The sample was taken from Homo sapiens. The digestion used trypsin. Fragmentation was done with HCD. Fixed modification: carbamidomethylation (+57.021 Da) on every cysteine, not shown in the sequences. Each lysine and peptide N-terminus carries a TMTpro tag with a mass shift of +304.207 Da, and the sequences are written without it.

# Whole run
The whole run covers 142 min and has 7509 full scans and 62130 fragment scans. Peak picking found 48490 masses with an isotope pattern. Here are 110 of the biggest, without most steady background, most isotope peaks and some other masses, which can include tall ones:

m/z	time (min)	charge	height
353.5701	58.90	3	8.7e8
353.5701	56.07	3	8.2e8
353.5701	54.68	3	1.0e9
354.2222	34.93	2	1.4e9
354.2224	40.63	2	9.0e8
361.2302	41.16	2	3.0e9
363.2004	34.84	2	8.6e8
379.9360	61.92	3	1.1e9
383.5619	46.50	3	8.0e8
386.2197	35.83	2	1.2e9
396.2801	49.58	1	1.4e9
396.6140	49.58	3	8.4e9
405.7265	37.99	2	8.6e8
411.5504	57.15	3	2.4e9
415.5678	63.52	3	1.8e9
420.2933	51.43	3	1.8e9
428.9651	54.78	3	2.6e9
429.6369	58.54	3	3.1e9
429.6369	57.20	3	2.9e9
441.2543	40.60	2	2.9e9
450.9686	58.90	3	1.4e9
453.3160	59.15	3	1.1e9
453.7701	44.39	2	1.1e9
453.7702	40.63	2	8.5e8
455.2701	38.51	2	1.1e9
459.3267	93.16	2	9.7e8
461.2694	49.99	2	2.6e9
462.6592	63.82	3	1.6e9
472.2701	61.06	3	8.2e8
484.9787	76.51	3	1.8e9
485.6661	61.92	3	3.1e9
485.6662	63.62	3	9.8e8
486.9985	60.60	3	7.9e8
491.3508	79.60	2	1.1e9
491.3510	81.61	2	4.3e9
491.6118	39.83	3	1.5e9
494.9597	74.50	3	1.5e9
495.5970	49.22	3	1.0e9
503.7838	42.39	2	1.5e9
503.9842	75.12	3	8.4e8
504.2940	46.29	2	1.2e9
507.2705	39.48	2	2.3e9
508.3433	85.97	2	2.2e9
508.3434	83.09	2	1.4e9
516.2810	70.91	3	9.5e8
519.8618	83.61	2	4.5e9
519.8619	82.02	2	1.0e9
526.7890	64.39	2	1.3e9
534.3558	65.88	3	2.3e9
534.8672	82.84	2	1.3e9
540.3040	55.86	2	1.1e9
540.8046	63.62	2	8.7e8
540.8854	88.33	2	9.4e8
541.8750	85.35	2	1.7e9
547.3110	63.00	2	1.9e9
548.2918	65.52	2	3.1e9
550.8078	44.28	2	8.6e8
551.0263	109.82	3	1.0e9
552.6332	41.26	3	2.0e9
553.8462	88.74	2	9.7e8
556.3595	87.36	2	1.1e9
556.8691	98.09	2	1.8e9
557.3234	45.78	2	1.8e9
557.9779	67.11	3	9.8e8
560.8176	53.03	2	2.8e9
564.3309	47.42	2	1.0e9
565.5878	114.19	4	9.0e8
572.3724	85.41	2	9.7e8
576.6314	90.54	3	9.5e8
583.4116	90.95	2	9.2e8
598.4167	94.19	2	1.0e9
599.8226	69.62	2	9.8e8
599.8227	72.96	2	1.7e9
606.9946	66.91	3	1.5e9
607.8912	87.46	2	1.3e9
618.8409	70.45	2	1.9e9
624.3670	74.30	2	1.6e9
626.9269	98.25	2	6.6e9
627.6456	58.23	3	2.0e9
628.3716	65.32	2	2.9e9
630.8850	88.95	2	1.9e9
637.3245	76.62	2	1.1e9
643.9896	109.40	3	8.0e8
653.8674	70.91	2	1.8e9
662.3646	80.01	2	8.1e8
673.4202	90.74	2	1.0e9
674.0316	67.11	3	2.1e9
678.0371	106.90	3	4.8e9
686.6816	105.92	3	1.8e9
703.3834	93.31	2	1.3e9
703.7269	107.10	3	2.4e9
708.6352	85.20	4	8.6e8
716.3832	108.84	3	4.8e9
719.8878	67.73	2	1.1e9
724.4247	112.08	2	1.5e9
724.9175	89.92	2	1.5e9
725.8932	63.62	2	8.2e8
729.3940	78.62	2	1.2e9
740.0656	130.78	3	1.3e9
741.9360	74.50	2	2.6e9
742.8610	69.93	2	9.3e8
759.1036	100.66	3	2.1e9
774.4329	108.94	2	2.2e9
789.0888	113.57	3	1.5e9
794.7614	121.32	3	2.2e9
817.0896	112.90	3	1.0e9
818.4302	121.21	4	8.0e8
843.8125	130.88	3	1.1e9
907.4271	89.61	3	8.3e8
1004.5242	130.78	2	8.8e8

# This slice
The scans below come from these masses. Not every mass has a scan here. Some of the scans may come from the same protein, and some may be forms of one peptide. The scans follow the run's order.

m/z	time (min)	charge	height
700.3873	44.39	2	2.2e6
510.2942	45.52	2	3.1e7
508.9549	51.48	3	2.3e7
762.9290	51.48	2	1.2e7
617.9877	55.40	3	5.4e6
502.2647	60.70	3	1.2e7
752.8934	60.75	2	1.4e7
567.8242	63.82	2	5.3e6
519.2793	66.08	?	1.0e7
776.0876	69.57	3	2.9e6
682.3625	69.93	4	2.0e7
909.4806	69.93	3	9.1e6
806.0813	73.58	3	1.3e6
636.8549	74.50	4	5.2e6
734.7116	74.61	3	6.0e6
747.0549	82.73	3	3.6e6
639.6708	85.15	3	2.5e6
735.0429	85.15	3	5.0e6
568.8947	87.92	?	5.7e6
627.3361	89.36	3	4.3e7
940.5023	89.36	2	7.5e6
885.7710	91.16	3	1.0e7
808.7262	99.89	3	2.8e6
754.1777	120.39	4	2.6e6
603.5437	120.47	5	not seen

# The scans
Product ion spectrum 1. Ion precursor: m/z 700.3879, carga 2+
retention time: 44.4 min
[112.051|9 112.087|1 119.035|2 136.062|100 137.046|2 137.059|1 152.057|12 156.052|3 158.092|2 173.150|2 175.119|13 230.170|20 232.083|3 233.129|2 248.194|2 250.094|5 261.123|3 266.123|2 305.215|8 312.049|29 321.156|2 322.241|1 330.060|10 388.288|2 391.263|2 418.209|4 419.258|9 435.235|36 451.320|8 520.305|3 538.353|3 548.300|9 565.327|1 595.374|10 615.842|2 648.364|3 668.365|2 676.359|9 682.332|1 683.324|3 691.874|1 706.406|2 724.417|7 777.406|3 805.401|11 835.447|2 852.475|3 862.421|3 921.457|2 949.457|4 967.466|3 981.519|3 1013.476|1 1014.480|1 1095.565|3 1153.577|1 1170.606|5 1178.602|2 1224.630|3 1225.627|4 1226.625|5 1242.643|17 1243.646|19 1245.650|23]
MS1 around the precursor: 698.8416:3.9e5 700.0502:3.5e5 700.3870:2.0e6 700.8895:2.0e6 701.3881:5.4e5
Possible identities:
1. NEQEGSK (99%)
Protein: Xin actin-binding repeat-containing protein 2 (XIRP2, A4UGR9)
Interpreted peaks: 805.40 -> b4, 595.37 -> y3, 419.26 -> b1, 548.30 -> b2, 676.36 -> b3, 451.32 -> y1, 305.22 -> tag ion, 724.42 -> y4, 949.46 -> b6, 538.35 -> y2, 520.31 -> a2, 981.52 -> y6, 852.48 -> y5, 648.36 -> a3, 862.42 -> b5, 777.41 -> a4, 835.45 -> y5-NH3, 706.41 -> y4-H2O, 391.26 -> a1, 921.46 -> a6, 691.87 -> p-NH3++

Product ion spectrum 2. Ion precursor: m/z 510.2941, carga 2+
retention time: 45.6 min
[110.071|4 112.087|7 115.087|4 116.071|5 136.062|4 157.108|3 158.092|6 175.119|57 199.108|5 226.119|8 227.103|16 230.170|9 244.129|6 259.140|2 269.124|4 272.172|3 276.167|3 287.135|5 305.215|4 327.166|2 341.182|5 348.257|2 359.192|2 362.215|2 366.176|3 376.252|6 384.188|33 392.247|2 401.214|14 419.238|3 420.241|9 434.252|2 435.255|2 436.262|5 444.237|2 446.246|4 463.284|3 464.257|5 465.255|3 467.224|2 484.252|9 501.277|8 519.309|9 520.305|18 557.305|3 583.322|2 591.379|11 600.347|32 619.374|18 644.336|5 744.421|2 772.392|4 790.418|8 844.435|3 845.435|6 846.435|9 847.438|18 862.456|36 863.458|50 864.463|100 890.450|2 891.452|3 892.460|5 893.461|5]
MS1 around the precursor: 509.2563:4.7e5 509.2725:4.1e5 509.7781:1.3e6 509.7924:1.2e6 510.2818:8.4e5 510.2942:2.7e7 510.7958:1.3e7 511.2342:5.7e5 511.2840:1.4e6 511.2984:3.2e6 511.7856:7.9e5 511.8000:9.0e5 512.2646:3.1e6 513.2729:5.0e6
Possible identities:
1. ASGVPER (99%)
Protein: Tubulin--tyrosine ligase-like protein 12 (TTLL12, Q14166)
Interpreted peaks: 175.12 -> y1, 384.19 -> y3-NH3, 520.31 -> b3, 619.37 -> b4, 401.21 -> y3, 591.38 -> a4, 226.12 -> internal SGV-H2O, 112.09 -> immonium R-NH3, 158.09 -> y1-NH3, 244.13 -> internal SGV, 376.25 -> b1, 341.18 -> internal SGVP, 287.14 -> y2-NH3, 644.34 -> y6, 305.22 -> tag ion, 557.31 -> y5, 463.28 -> b2, 157.11 -> y1-H2O, 348.26 -> a1

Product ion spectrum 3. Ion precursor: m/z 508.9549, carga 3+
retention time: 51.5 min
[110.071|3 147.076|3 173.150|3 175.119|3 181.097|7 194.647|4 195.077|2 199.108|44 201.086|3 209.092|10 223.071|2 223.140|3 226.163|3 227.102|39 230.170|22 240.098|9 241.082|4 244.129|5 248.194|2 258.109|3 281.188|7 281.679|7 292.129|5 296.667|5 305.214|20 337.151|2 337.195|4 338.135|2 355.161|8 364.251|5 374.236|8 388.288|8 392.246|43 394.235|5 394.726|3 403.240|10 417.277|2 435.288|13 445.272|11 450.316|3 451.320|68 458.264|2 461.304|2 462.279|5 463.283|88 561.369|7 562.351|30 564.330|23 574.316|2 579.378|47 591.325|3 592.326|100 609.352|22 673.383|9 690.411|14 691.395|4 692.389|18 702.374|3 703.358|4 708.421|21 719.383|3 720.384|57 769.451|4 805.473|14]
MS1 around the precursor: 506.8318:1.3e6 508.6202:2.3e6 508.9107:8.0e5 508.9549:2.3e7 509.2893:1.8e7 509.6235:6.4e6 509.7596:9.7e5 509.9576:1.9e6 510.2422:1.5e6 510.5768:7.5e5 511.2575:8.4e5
Possible identities:
1. SAEQPEQK (99%)
Protein: A-kinase anchor protein 12 (AKAP12, Q02952)
Interpreted peaks: 592.33 -> b3, 463.28 -> b2, 451.32 -> y1, 720.38 -> b4, 579.38 -> y2, 199.11 -> internal PE-CO, 392.25 -> b1, 227.10 -> internal PE, 562.35 -> y2-NH3, 564.33 -> a3, 708.42 -> y3, 305.21 -> tag ion, 692.39 -> a4, 690.41 -> y3-H2O, 805.47 -> y4, 435.29 -> a2, 445.27 -> b2-H2O, 403.24 -> y4++, 209.09 -> internal PE-H2O, 240.10 -> internal EQ-H2O, 355.16 -> internal EQP, 561.37 -> y2-H2O, 281.68 -> y2-NH3++, 394.24 -> y4-H2O++, 364.25 -> a1, 691.40 -> y3-NH3, 703.36 -> b4-NH3, 226.16 -> y1++, 702.37 -> b4-H2O, 201.09 -> internal AE, 394.73 -> y4-NH3++, 258.11 -> internal EQ, 337.15 -> internal EQP-H2O, 458.26 -> y5-H2O++, 574.32 -> b3-H2O

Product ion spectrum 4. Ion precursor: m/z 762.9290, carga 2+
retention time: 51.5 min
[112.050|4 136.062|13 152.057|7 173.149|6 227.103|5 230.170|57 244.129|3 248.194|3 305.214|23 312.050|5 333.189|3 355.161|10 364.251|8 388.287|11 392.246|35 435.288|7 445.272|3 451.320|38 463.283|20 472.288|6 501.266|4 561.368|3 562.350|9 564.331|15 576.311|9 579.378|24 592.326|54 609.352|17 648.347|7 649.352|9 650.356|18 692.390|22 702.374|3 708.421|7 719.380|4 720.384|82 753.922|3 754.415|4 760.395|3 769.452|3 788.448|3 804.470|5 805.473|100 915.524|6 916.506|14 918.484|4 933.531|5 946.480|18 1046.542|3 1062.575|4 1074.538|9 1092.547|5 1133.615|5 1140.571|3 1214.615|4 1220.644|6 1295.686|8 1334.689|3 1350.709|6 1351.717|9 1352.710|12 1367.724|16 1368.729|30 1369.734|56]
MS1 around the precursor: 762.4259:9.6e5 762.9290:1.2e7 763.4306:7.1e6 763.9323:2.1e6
Same neutral mass as scan 3, at another charge and at about the same time. The peaks in common include that scan's b1, b2, b3, b4, y1, y2, y3 and y4.
Possible identities:
1. SAEQPEQK (99%)
Protein: A-kinase anchor protein 12 (AKAP12, Q02952)
Interpreted peaks: 805.47 -> y4, 720.38 -> b4, 592.33 -> b3, 451.32 -> y1, 392.25 -> b1, 579.38 -> y2, 305.21 -> tag ion, 692.39 -> a4, 463.28 -> b2, 946.48 -> b6, 564.33 -> a3, 916.51 -> y5-NH3, 355.16 -> internal EQP, 1074.54 -> b7, 562.35 -> y2-NH3, 364.25 -> a1, 708.42 -> y3, 435.29 -> a2, 915.52 -> y5-H2O, 227.10 -> internal PE, 1133.62 -> y7, 933.53 -> y5, 754.42 -> p-NH3++, 1062.58 -> y6, 918.48 -> a6, 753.92 -> p-H2O++, 445.27 -> b2-H2O, 788.45 -> y4-NH3, 1046.54 -> a7, 702.37 -> b4-H2O, 561.37 -> y2-H2O

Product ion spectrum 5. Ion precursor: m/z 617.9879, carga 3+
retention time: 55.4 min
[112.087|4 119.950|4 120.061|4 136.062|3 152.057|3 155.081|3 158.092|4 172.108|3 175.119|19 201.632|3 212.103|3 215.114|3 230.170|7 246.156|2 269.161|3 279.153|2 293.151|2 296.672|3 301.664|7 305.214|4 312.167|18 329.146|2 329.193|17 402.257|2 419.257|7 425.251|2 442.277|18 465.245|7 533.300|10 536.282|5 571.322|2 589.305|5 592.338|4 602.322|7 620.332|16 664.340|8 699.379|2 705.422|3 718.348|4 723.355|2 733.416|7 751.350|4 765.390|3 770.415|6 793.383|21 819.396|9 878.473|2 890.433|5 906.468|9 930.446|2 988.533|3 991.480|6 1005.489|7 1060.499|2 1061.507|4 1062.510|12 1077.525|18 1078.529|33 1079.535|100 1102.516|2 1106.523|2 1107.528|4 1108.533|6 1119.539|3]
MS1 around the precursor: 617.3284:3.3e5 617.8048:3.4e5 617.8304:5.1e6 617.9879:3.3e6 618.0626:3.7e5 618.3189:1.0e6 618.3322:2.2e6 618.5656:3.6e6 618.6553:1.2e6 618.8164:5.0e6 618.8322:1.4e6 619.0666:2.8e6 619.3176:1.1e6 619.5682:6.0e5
Possible identities:
1. NNSLQTATENTQAR (99%)
Protein: FK506-binding protein 15 (FKBP15, Q5T1M5)
Interpreted peaks: 175.12 -> y1, 620.33 -> b3, 533.30 -> b2, 819.40 -> y7, 733.42 -> b4, 602.32 -> b3-H2O, 419.26 -> b1, 991.48 -> y9, 589.31 -> y5, 890.43 -> y8, 112.09 -> immonium R-NH3, 718.35 -> y6, 592.34 -> a3, 158.09 -> y1-NH3, 305.21 -> tag ion, 1119.54 -> y10, 705.42 -> a4, 1102.52 -> y10-NH3, 246.16 -> y2
Likely co-fragmented peptide: CAQELPGR/2 at m/z 617.83, with 329.19 -> y3, 442.28 -> y4, 536.28 -> b2, 571.32 -> y5, 664.34 -> b3, 699.38 -> y6, 770.42 -> y7, 793.38 -> b4, 906.47 -> b5

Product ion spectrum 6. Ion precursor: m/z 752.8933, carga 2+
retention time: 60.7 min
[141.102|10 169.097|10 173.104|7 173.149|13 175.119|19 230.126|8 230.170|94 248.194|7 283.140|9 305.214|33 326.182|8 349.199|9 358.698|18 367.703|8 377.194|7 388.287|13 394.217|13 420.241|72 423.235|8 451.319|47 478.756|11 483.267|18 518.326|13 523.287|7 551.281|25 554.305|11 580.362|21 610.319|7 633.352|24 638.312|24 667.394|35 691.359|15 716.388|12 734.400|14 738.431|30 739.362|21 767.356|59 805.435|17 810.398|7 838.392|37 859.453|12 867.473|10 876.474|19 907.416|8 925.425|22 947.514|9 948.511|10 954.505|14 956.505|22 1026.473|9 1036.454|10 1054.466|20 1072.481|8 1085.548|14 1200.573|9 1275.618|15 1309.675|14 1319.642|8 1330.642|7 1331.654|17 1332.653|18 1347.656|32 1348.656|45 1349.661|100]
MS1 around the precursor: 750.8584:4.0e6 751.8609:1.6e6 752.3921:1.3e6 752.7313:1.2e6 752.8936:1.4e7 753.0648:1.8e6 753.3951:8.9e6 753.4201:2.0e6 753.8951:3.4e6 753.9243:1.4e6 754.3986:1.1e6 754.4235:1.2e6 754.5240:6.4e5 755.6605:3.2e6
Possible identities:
1. DMSEASEK (99%)
Protein: A-kinase anchor protein 12 (AKAP12, Q02952)
Interpreted peaks: 420.24 -> b1, 767.36 -> b4, 451.32 -> y1, 838.39 -> b5, 667.39 -> y3, 305.21 -> tag ion, 738.43 -> y4, 551.28 -> b2, 638.31 -> b3, 925.43 -> b6, 739.36 -> a4, 580.36 -> y2, 1054.47 -> b7, 1085.55 -> y7, 954.51 -> y6, 867.47 -> y5, 1036.45 -> b7-H2O, 1026.47 -> a7, 907.42 -> b6-H2O, 810.40 -> a5, 610.32 -> a3, 523.29 -> a2
Likely co-fragmented peptide: GGVDTAAAPAGGAPPAHAPGPGR/3 at m/z 752.73, with 175.12 -> y1, 483.27 -> y5, 518.33 -> b3, 554.31 -> y6, 633.35 -> b4, 691.36 -> y7, 734.40 -> b5, 805.44 -> b6, 859.45 -> y9, 876.47 -> b7, 947.51 -> b8, 956.51 -> y10, 1309.68 -> y15

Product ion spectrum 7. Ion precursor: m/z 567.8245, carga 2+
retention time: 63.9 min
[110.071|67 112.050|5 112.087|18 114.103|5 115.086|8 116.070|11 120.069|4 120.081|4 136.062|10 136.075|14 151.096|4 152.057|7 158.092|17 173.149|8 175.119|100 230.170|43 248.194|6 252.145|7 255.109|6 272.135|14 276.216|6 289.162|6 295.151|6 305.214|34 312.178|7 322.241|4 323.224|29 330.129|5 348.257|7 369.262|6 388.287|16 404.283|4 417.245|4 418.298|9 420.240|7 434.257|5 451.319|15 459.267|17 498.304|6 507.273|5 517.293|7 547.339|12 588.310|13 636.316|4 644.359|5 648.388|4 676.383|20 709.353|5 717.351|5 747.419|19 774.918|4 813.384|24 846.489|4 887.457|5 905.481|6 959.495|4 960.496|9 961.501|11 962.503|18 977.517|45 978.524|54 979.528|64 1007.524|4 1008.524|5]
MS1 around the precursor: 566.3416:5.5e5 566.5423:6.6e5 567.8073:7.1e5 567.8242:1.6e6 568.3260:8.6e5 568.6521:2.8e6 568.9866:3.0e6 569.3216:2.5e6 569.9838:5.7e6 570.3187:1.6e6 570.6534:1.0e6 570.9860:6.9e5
Possible identities:
1. LEEAVNR (99%)
Protein: Telomeric repeat-binding factor 2 (TERF2, Q15554)
Interpreted peaks: 175.12 -> y1, 305.21 -> tag ion, 676.38 -> b3, 747.42 -> b4, 112.09 -> immonium R-NH3, 459.27 -> y4, 158.09 -> y1-NH3, 272.14 -> y2-NH3, 588.31 -> y5, 547.34 -> b2, 418.30 -> b1, 289.16 -> y2, 330.13 -> internal EEA, 717.35 -> y6, 846.49 -> b5, 648.39 -> a3

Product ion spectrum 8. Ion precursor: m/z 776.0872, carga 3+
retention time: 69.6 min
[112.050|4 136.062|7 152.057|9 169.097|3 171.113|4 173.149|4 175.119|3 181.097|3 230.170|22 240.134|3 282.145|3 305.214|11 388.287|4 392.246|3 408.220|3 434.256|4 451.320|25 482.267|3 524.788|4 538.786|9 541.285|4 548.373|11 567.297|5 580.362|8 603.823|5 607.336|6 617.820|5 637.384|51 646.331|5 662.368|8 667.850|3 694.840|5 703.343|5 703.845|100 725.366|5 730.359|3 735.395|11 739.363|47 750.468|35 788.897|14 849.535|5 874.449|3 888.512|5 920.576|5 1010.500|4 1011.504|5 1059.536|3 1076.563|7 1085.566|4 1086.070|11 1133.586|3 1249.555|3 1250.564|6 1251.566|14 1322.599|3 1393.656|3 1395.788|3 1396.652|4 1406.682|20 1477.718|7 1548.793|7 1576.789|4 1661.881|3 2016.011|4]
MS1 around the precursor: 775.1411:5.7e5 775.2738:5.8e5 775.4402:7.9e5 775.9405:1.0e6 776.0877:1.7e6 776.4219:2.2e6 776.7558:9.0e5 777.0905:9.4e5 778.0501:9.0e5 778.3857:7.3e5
Possible identities:
1. ARETGGAEGTGDAVLGEK (99%)
Protein: A-kinase anchor protein 1, mitochondrial (AKAP1, Q92667)
Interpreted peaks: 703.85 -> b12++, 637.38 -> y3, 739.36 -> b13++, 750.47 -> y4, 451.32 -> y1, 1406.68 -> b12, 788.90 -> b14++, 305.21 -> tag ion, 538.79 -> b8++, 580.36 -> y2, 1477.72 -> b13, 1548.79 -> a14, 1076.56 -> b8, 646.33 -> b11++, 849.54 -> y5, 567.30 -> b9++, 617.82 -> b10++, 920.58 -> y6, 694.84 -> b12-H2O++, 171.11 -> internal AV, 1576.79 -> b14, 730.36 -> b13-H2O++, 1133.59 -> b9, 1059.54 -> b8-NH3

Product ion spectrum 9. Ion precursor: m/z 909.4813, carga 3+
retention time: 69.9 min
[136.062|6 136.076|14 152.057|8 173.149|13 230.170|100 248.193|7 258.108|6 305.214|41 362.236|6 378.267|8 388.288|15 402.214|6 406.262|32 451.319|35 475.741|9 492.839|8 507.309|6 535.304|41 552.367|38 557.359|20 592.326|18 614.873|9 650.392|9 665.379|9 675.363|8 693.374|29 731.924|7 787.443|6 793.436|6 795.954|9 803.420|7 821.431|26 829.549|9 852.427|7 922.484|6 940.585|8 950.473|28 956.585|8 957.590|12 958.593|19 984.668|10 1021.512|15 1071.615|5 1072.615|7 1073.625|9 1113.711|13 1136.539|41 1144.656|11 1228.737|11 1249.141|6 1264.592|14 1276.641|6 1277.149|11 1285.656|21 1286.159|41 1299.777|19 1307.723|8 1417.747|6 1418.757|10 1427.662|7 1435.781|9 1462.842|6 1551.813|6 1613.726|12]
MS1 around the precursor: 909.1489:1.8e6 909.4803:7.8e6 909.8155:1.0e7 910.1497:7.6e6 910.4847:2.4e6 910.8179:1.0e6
Possible identities:
1. TEGTQEADQYADEKTK (99%)
Protein: A-kinase anchor protein 12 (AKAP12, Q02952)
Interpreted peaks: 535.30 -> b2, 305.21 -> tag ion, 1136.54 -> b8, 552.37 -> y2, 451.32 -> y1, 406.26 -> b1, 693.37 -> b4, 950.47 -> b6, 821.43 -> b5, 557.36 -> y4++, 1299.78 -> y6, 592.33 -> b3, 1021.51 -> b7, 1264.59 -> b9, 136.08 -> immonium Y, 1113.71 -> y4, 1613.73 -> b12, 1228.74 -> y5, 984.67 -> y3, 614.87 -> y5++, 795.95 -> y8++, 665.38 -> a4, 650.39 -> y6++, 378.27 -> a1, 675.36 -> b4-H2O, 492.84 -> y3++, 1427.66 -> b10, 803.42 -> b5-H2O, 731.92 -> y7++, 1462.84 -> y7, 793.44 -> a5, 258.11 -> internal QE, 507.31 -> a2, 922.48 -> a6, 787.44 -> y8-NH3++

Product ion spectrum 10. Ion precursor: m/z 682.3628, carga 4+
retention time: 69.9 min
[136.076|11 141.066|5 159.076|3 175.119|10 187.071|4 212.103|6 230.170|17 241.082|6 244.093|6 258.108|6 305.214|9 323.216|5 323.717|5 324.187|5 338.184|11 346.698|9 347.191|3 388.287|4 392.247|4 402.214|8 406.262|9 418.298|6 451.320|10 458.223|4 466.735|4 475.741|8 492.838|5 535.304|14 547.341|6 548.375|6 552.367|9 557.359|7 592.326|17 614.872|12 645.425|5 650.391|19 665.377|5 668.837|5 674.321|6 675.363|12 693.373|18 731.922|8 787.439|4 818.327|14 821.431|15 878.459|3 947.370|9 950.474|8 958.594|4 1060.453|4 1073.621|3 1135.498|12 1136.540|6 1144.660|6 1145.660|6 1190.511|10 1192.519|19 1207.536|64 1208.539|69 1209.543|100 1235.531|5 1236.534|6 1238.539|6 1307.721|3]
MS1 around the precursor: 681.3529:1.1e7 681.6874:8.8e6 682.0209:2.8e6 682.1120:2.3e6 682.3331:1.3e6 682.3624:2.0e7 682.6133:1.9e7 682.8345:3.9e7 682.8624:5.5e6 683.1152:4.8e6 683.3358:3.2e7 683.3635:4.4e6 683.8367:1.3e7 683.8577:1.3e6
The same neutral mass as scan 9, at another charge and at about the same time. Recurring here: that scan's b8, y1, y2, y3++, y4++, y5++, y6++ and y7++.
Possible identities:
1. TEGTQEADQYADEKTK (99%)
Protein: A-kinase anchor protein 12 (AKAP12, Q02952)
Interpreted peaks: 650.39 -> y6++, 693.37 -> b4, 592.33 -> b3, 821.43 -> b5, 535.30 -> b2, 675.36 -> b4-H2O, 614.87 -> y5++, 136.08 -> immonium Y, 451.32 -> y1, 305.21 -> tag ion, 552.37 -> y2, 406.26 -> b1, 950.47 -> b6, 731.92 -> y7++, 557.36 -> y4++, 1136.54 -> b8, 492.84 -> y3++, 665.38 -> a4, 787.44 -> y8-NH3++

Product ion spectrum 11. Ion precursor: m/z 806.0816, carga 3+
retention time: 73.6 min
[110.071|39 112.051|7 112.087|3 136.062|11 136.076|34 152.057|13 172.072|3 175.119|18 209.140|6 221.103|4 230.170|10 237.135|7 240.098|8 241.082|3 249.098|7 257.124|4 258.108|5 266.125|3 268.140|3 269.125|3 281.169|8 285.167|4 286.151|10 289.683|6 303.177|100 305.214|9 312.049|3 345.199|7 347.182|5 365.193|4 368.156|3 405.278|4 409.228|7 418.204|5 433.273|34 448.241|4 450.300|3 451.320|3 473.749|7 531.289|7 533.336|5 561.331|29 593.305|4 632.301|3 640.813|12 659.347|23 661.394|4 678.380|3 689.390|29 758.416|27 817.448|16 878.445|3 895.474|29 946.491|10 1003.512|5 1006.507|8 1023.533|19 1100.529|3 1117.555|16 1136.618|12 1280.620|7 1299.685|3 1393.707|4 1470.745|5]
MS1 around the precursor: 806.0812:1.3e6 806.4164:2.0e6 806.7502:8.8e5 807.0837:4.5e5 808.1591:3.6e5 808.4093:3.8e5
Possible identities:
1. QQQQEGNYLQHVQLDQR (99%)
Protein: RanBP-type and C3HC4-type zinc finger-containing protein 1 (RBCK1, Q9BYM8)
Interpreted peaks: 303.18 -> y2, 110.07 -> immonium H, 433.27 -> b1, 136.08 -> immonium Y, 895.47 -> y7, 561.33 -> b2, 689.39 -> b3, 758.42 -> y6, 659.35 -> y5, 1023.53 -> y8, 175.12 -> y1, 1117.56 -> b7, 817.45 -> b4, 1136.62 -> y9, 946.49 -> b5, 286.15 -> y2-NH3, 305.21 -> tag ion, 1006.51 -> y8-NH3, 240.10 -> internal QE-H2O, 1280.62 -> b8, 237.14 -> internal HV, 531.29 -> y4, 209.14 -> internal HV-CO, 1003.51 -> b6, 418.20 -> y3, 1470.75 -> y12, 258.11 -> internal QE, 533.34 -> a2, 365.19 -> internal QHV, 405.28 -> a1, 285.17 -> y2-H2O, 257.12 -> internal QQ, 661.39 -> a3, 1393.71 -> b9, 448.24 -> y7++, 1299.69 -> y10, 172.07 -> internal GN, 266.13 -> internal QH, 112.09 -> immonium R-NH3, 1100.53 -> b7-NH3, 878.45 -> y7-NH3

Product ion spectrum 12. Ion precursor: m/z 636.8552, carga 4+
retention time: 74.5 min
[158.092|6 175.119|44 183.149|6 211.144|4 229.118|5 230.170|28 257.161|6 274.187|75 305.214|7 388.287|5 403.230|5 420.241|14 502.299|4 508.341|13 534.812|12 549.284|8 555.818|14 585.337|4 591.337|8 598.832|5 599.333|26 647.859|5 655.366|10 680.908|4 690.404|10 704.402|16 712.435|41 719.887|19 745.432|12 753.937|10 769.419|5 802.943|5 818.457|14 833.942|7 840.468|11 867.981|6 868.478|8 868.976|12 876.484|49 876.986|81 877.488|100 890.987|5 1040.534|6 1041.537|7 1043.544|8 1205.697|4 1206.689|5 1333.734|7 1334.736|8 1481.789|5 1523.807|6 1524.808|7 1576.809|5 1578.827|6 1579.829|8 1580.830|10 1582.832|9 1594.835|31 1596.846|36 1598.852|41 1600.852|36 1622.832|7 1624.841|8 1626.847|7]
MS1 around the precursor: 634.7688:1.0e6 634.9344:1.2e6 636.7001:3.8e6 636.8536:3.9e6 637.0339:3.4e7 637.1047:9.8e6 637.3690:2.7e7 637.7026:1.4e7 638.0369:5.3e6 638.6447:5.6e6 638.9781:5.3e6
Possible identities:
1. EKEDAQEVELQEGK (90%)
Protein: A-kinase anchor protein 12 (AKAP12, Q02952)
Interpreted peaks: 719.89 -> b7++, 555.82 -> b4++, 508.34 -> y2, 655.37 -> b6++, 591.34 -> b5++, 305.21 -> tag ion, 833.94 -> b9++, 769.42 -> b8++

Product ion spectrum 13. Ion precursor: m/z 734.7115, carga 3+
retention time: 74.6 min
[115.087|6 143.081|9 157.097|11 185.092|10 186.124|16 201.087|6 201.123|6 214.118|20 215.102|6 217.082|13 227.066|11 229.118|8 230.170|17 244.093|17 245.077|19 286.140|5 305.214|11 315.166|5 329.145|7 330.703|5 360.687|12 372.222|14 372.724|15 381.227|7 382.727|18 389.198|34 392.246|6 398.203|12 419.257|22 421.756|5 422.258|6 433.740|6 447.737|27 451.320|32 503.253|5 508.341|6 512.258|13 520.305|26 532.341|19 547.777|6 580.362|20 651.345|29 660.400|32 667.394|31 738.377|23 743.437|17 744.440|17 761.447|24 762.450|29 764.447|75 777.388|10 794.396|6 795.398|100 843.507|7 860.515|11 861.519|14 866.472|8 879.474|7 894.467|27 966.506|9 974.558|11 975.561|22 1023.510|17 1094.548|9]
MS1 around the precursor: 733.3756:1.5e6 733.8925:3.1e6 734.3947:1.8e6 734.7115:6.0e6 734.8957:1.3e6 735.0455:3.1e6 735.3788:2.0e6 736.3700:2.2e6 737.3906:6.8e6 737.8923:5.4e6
Possible identities:
1. SQMSGVEAAASDPSEK (99%)
Protein: FK506-binding protein 15 (FKBP15, Q5T1M5)
Interpreted peaks: 795.40 -> b5, 764.45 -> y4, 451.32 -> y1, 667.39 -> y3, 651.35 -> b3, 894.47 -> b6, 520.31 -> b2, 738.38 -> b4, 580.36 -> y2, 214.12 -> internal AAA, 382.73 -> y4++, 1023.51 -> b7, 217.08 -> internal SE, 157.10 -> internal GV, 305.21 -> tag ion, 185.09 -> internal PS, 777.39 -> b5-H2O, 143.08 -> internal AA, 966.51 -> y6, 1094.55 -> b8, 866.47 -> a6, 229.12 -> internal VE, 879.47 -> y5, 392.25 -> b1, 201.09 -> internal EA, 201.12 -> internal VE-CO, 115.09 -> internal AA-CO, 286.14 -> internal GVE

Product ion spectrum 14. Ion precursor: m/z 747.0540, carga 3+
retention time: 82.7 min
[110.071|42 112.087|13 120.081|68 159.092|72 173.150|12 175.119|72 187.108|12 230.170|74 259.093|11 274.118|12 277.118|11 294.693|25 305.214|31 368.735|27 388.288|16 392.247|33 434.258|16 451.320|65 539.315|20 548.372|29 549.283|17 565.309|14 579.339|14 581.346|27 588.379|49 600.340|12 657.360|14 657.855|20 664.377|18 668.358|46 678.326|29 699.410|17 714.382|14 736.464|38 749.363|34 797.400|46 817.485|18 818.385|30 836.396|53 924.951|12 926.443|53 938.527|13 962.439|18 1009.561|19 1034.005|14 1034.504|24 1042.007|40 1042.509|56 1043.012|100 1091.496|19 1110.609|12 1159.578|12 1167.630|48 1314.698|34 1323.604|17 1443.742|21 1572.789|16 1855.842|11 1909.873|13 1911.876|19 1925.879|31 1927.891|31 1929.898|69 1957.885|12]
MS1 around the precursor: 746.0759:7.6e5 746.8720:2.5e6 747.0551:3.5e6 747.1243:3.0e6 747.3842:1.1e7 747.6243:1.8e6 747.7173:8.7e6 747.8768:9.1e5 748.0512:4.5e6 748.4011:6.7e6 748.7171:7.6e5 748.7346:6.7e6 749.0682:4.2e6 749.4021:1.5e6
Possible identities:
1. EDEASWSVDVTQHK (99%)
Protein: Pro-thyrotropin-releasing hormone (TRH, P20396)
Interpreted peaks: 159.09 -> immonium W, 451.32 -> y1, 836.40 -> b5, 588.38 -> y2, 110.07 -> immonium H, 749.36 -> b4, 305.21 -> tag ion, 818.39 -> b5-H2O, 678.33 -> b3, 294.69 -> y2++, 1091.50 -> b7-H2O, 817.49 -> y4, 1323.60 -> b9, 699.41 -> y3-NH3, 549.28 -> b2, 434.26 -> b1, 600.34 -> y8-H2O++
Likely co-fragmented peptide: SFEEEFGTASDKER/3 at m/z 747.38, with 175.12 -> y1, 539.32 -> b2, 668.36 -> b3, 736.46 -> y3, 797.40 -> b4, 926.44 -> b5, 938.53 -> y5, 1009.56 -> y6, 1110.61 -> y7, 1167.63 -> y8, 1314.70 -> y9, 1443.74 -> y10, 1572.79 -> y11

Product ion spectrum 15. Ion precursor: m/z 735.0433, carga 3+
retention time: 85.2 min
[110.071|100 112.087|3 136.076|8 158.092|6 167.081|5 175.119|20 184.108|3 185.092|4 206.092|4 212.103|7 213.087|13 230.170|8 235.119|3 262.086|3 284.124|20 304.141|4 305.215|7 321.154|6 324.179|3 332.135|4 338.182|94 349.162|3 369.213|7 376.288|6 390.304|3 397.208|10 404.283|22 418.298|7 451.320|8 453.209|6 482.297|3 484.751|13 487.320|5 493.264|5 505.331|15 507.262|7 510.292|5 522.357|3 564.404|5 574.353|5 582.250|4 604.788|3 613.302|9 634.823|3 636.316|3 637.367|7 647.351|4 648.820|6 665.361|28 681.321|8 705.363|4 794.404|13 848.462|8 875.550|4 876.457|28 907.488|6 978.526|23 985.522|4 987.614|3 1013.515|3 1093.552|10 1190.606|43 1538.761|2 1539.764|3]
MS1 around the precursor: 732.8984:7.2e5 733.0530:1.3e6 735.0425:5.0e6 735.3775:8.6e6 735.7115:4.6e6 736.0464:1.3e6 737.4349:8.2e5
Possible identities:
1. VTCPNHPDAILVEDYR (99%)
Protein: Transcription initiation factor IIB (GTF2B, Q00403)
Interpreted peaks: 110.07 -> immonium H, 338.18 -> y2, 1190.61 -> y10, 876.46 -> b5, 665.36 -> b3, 978.53 -> y8, 404.28 -> b1, 175.12 -> y1, 284.12 -> internal PDA, 505.33 -> b2, 794.40 -> y6, 213.09 -> internal PD, 397.21 -> internal PDAI, 1093.55 -> y9, 613.30 -> b8++, 136.08 -> immonium Y, 848.46 -> a5, 681.32 -> y5, 637.37 -> a3, 212.10 -> internal PN, 305.22 -> tag ion, 507.26 -> b6++, 648.82 -> b9++, 321.15 -> y2-NH3, 158.09 -> y1-NH3, 376.29 -> a1, 907.49 -> y7, 453.21 -> y3, 510.29 -> internal PDAIL, 487.32 -> b2-H2O, 647.35 -> b3-H2O, 582.25 -> y4, 185.09 -> internal PD-CO, 705.36 -> b10++, 985.52 -> a6, 604.79 -> b8-NH3++, 235.12 -> internal HP, 184.11 -> internal PN-CO, 1013.52 -> b6, 349.16 -> internal PNH, 262.09 -> internal TC, 1539.76 -> y13 iso1, 112.09 -> immonium R-NH3, 1538.76 -> y13

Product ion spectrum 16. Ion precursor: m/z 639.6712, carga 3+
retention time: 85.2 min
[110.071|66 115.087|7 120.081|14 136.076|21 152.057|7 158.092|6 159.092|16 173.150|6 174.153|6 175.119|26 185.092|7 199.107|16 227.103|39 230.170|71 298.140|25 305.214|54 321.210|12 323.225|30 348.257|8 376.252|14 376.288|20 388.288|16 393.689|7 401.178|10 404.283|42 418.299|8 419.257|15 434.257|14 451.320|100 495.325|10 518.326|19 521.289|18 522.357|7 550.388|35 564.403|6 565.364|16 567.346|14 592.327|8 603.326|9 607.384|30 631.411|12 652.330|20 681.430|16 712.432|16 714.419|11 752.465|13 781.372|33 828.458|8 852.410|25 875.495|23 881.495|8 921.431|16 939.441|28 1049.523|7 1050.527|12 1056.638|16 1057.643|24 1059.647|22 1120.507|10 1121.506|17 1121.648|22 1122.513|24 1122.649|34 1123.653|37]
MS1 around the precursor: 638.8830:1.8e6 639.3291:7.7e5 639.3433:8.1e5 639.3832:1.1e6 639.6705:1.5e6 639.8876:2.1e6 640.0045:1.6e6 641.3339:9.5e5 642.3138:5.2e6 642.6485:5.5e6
Possible identities:
1. ESMEASPEAMVK (99%)
Protein: MAP7 domain-containing protein 3 (MAP7D3, Q8IWC1)
Interpreted peaks: 451.32 -> y1, 305.21 -> tag ion, 550.39 -> y2, 781.37 -> b4, 939.44 -> b6, 298.14 -> internal PEA, 852.41 -> b5, 652.33 -> b3, 521.29 -> b2, 921.43 -> b6-H2O, 681.43 -> y3, 434.26 -> b1, 752.47 -> y4

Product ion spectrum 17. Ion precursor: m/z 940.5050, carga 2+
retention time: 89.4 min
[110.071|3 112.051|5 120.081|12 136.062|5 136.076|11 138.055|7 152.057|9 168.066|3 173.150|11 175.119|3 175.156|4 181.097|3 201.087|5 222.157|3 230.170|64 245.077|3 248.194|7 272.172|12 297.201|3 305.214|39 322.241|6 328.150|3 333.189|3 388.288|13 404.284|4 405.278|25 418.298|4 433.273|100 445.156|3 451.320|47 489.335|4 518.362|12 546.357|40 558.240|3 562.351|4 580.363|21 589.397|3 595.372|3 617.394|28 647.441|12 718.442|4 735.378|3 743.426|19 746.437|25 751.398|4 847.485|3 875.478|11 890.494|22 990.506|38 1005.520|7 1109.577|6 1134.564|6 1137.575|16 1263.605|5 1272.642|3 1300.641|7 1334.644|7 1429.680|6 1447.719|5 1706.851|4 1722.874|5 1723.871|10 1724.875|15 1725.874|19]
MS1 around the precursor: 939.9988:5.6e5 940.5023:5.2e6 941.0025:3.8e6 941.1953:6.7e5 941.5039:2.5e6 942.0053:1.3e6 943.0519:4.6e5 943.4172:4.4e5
Possible identities:
1. QIAEEDFYEK (90%)
Protein: DNA replication licensing factor MCM7 (MCM7, P33993)
Interpreted peaks: 433.27 -> b1, 451.32 -> y1, 546.36 -> b2, 305.21 -> tag ion, 990.51 -> b6, 617.39 -> b3, 405.28 -> a1, 746.44 -> b4, 890.49 -> y4, 580.36 -> y2, 743.43 -> y3, 1137.58 -> b7, 120.08 -> immonium F, 518.36 -> a2, 136.08 -> immonium Y, 875.48 -> b5, 1334.64 -> y8, 1005.52 -> y5, 1300.64 -> b8, 1134.56 -> y6, 1109.58 -> a7, 1429.68 -> b9, 1447.72 -> y9, 1263.61 -> y7, 201.09 -> internal AE, 562.35 -> y2-H2O, 718.44 -> a4, 589.40 -> a3, 847.49 -> a5, 245.08 -> internal ED, 445.16 -> internal AEED, 1272.64 -> a8

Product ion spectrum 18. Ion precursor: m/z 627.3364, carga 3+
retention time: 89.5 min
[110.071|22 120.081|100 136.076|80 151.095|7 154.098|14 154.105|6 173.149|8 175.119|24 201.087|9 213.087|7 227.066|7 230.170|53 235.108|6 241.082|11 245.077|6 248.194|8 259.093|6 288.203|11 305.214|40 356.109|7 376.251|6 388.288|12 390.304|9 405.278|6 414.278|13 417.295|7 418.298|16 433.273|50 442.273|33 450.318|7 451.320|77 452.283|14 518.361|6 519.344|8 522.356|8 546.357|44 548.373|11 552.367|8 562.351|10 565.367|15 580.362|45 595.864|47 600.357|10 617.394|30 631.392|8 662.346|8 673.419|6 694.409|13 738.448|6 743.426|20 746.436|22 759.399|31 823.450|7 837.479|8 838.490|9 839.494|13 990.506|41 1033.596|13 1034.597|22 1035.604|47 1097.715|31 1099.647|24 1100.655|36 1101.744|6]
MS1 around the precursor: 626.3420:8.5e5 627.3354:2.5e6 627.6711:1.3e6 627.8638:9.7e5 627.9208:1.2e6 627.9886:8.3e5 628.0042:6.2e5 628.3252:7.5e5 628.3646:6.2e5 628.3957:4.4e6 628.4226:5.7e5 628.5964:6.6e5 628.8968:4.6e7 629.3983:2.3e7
The same neutral mass as scan 17, in a different charge state and at about the same time. Recurring here: scan 17's b1, b2, b3, b4, b6, y1, y2 and y3.
Possible identities:
1. QIAEEDFYEK (99%)
Protein: DNA replication licensing factor MCM7 (MCM7, P33993)
Interpreted peaks: 120.08 -> immonium F, 136.08 -> immonium Y, 451.32 -> y1, 433.27 -> b1, 580.36 -> y2, 546.36 -> b2, 990.51 -> b6, 305.21 -> tag ion, 617.39 -> b3, 746.44 -> b4, 743.43 -> y3, 241.08 -> internal EE-H2O, 562.35 -> y2-H2O, 201.09 -> internal AE, 227.07 -> internal ED-H2O, 518.36 -> a2, 245.08 -> internal ED, 405.28 -> a1, 259.09 -> internal EE

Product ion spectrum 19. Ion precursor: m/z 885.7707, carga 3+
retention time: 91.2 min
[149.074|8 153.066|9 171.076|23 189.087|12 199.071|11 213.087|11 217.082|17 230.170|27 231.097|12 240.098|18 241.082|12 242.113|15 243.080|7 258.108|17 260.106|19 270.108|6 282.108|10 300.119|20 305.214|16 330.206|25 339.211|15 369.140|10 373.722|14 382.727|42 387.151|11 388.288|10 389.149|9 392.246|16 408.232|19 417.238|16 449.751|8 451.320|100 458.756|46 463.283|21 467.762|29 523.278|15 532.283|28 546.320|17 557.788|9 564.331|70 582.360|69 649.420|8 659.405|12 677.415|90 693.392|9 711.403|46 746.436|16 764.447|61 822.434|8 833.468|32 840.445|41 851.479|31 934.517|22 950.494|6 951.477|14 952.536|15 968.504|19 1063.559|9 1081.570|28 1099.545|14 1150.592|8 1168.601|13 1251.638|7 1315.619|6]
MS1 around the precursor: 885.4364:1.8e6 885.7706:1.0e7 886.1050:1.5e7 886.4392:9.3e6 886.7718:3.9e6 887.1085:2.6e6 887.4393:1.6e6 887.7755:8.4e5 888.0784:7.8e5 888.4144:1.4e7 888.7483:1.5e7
Possible identities:
1. SATLSSTESTASEMQEEMK (99%)
Protein: A-kinase anchor protein 12 (AKAP12, Q02952)
Interpreted peaks: 451.32 -> y1, 677.42 -> b4, 564.33 -> b3, 582.36 -> y2, 764.45 -> b5, 711.40 -> y3, 840.45 -> y4, 833.47 -> b6-H2O, 851.48 -> b6, 1081.57 -> b8, 171.08 -> internal ST-H2O, 934.52 -> b7-H2O, 463.28 -> b2, 260.11 -> internal MQ, 968.50 -> y5, 240.10 -> internal QE-H2O, 217.08 -> internal ES, 258.11 -> internal QE, 546.32 -> b3-H2O, 746.44 -> b5-H2O, 392.25 -> b1, 305.21 -> tag ion, 951.48 -> y5-NH3, 1099.55 -> y6, 1168.60 -> b9, 231.10 -> internal TE, 189.09 -> internal ST, 659.41 -> b4-H2O, 213.09 -> internal TE-H2O, 387.15 -> internal QEE, 199.07 -> internal ES-H2O, 369.14 -> internal QEE-H2O, 693.39 -> y3-H2O, 389.15 -> internal EMQ, 1063.56 -> b8-H2O, 822.43 -> y4-H2O, 1150.59 -> b9-H2O, 649.42 -> a4, 1251.64 -> b10-H2O, 1315.62 -> y8, 950.49 -> y5-H2O

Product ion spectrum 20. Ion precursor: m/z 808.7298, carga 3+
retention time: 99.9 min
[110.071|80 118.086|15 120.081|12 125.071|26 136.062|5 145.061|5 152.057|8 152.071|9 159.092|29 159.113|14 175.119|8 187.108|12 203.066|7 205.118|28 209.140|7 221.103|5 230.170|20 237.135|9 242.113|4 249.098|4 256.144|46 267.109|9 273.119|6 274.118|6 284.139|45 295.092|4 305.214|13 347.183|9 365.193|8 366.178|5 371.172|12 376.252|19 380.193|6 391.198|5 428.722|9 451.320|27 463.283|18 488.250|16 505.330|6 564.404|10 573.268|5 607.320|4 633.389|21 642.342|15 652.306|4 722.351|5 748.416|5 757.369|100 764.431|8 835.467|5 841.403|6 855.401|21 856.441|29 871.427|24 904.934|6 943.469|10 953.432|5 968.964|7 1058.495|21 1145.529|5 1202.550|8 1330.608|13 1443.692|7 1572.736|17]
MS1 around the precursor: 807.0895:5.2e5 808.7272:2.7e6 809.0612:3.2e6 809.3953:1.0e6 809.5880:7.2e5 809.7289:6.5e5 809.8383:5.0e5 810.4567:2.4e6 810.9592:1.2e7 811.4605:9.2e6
Possible identities:
1. TVQMAENFVNDPENEINR (90%)
Protein: Xin actin-binding repeat-containing protein 2 (XIRP2, A4UGR9)
Interpreted peaks: 871.43 -> y7, 633.39 -> b3, 305.21 -> tag ion, 120.08 -> immonium F, 764.43 -> b4, 175.12 -> y1, 505.33 -> b2, 835.47 -> b5

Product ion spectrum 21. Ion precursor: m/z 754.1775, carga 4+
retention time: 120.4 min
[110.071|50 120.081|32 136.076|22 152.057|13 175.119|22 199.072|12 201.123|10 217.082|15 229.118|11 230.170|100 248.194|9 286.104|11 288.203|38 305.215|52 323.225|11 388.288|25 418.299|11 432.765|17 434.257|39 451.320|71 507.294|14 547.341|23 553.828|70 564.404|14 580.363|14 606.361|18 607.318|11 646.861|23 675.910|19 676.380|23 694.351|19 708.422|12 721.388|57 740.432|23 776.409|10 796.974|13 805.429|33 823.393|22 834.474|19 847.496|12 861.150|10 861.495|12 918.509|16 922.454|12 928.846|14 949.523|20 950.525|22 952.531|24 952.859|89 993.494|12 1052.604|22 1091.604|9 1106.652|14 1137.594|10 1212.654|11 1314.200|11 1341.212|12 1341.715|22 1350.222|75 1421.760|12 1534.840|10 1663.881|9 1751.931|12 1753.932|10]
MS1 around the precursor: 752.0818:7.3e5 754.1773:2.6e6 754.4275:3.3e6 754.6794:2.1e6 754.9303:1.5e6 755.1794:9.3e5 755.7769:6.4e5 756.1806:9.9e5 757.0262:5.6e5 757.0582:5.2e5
Possible identities:
1. ELEELKEIEADLERQEK (99%)
Protein: Kinetochore protein Spc24 (SPC24, Q8NBT2)
Interpreted peaks: 451.32 -> y1, 553.83 -> y6++, 305.22 -> tag ion, 434.26 -> b1, 805.43 -> b4, 676.38 -> b3, 740.43 -> b7++, 547.34 -> b2, 646.86 -> y8++, 675.91 -> b6++, 432.77 -> y4++, 918.51 -> b5, 1106.65 -> y6, 580.36 -> y2, 796.97 -> b8++, 1421.76 -> y9, 861.50 -> b9++, 708.42 -> y3, 847.50 -> y4-NH3, 1534.84 -> y10, 1663.88 -> y11

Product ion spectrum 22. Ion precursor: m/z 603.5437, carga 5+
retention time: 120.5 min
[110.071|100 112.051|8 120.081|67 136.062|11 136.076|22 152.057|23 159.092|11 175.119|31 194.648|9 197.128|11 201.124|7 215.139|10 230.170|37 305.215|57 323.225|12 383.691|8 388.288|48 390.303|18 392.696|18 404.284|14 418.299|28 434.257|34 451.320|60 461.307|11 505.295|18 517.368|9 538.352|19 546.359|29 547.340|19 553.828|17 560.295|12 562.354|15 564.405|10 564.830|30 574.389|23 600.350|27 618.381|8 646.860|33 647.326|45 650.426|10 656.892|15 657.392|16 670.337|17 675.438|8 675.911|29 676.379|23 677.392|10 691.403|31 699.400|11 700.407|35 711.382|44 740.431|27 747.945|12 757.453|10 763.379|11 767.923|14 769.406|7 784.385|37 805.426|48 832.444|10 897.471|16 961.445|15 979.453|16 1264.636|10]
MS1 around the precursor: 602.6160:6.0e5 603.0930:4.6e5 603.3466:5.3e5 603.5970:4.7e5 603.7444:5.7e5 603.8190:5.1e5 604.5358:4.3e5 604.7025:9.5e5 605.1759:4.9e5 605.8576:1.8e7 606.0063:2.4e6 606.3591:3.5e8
The same neutral mass as scan 21, in a different charge state and at about the same time. The peaks in common include scan 21's b2, b3, b4, b6++, b7++, y1, y6++ and y8++.
Possible identities:
1. ELEELKEIEADLERQEK (99%)
Protein: Kinetochore protein Spc24 (SPC24, Q8NBT2)
Interpreted peaks: 451.32 -> y1, 305.22 -> tag ion, 805.43 -> b4, 711.38 -> y9++, 434.26 -> b1, 646.86 -> y8++, 675.91 -> b6++, 740.43 -> b7++, 676.38 -> b3, 547.34 -> b2, 553.83 -> y6++, 562.35 -> y2-H2O, 767.92 -> y10++, 699.40 -> y12+++, 832.44 -> y11++, 675.44 -> internal ELK
Likely co-fragmented peptide: KFEDALSLIHSAWQR/4 at m/z 603.09, with 175.12 -> y1, 560.30 -> y4, 647.33 -> y5, 784.39 -> y6, 897.47 -> y7

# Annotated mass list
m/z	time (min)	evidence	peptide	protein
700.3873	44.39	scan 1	NEQEGSK	XIRP2
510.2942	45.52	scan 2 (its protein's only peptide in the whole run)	ASGVPER	TTLL12 (rests on one peptide)
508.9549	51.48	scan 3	SAEQPEQK	AKAP12
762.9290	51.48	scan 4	SAEQPEQK	AKAP12
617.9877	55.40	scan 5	NNSLQTATENTQAR	FKBP15
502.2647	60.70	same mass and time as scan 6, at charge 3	DMSEASEK	AKAP12
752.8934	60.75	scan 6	DMSEASEK	AKAP12
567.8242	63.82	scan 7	LEEAVNR	TERF2
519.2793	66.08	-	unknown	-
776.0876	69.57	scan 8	ARETGGAEGTGDAVLGEK	AKAP1
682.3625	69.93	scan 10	TEGTQEADQYADEKTK	AKAP12
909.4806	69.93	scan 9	TEGTQEADQYADEKTK	AKAP12
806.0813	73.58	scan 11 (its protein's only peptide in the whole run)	QQQQEGNYLQHVQLDQR	RBCK1 (rests on one peptide)
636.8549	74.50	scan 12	EKEDAQEVELQEGK	AKAP12
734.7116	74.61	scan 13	SQMSGVEAAASDPSEK	FKBP15
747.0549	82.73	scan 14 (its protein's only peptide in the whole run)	EDEASWSVDVTQHK	TRH (rests on one peptide)
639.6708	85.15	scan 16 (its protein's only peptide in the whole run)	ESMEASPEAMVK	MAP7D3 (rests on one peptide)
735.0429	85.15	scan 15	VTCPNHPDAILVEDYR	GTF2B
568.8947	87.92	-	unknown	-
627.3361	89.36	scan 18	QIAEEDFYEK	MCM7
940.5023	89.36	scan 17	QIAEEDFYEK	MCM7
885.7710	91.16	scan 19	SATLSSTESTASEMQEEMK	AKAP12
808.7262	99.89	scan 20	TVQMAENFVNDPENEINR	XIRP2
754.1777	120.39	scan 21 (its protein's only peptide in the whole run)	ELEELKEIEADLERQEK	SPC24 (rests on one peptide)
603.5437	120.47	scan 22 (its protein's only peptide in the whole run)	ELEELKEIEADLERQEK	SPC24 (rests on one peptide)

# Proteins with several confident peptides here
- Scans 1 and 20: 2 peptides of Xin actin-binding repeat-containing protein 2 (XIRP2, A4UGR9). These scans cover residues 131-137 and 3143-3160 of its 3374 residues.
- Scans 3, 4, 6, 9, 10, 12 and 19: 5 peptides of A-kinase anchor protein 12 (AKAP12, Q02952). These scans cover residues 640-658, 868-875, 1261-1276, 1633-1640 and 1737-1750 of its 1782 residues.
- Scans 5 and 13: 2 peptides of FK506-binding protein 15 (FKBP15, Q5T1M5). These scans cover residues 617-630 and 871-886 of its 1219 residues.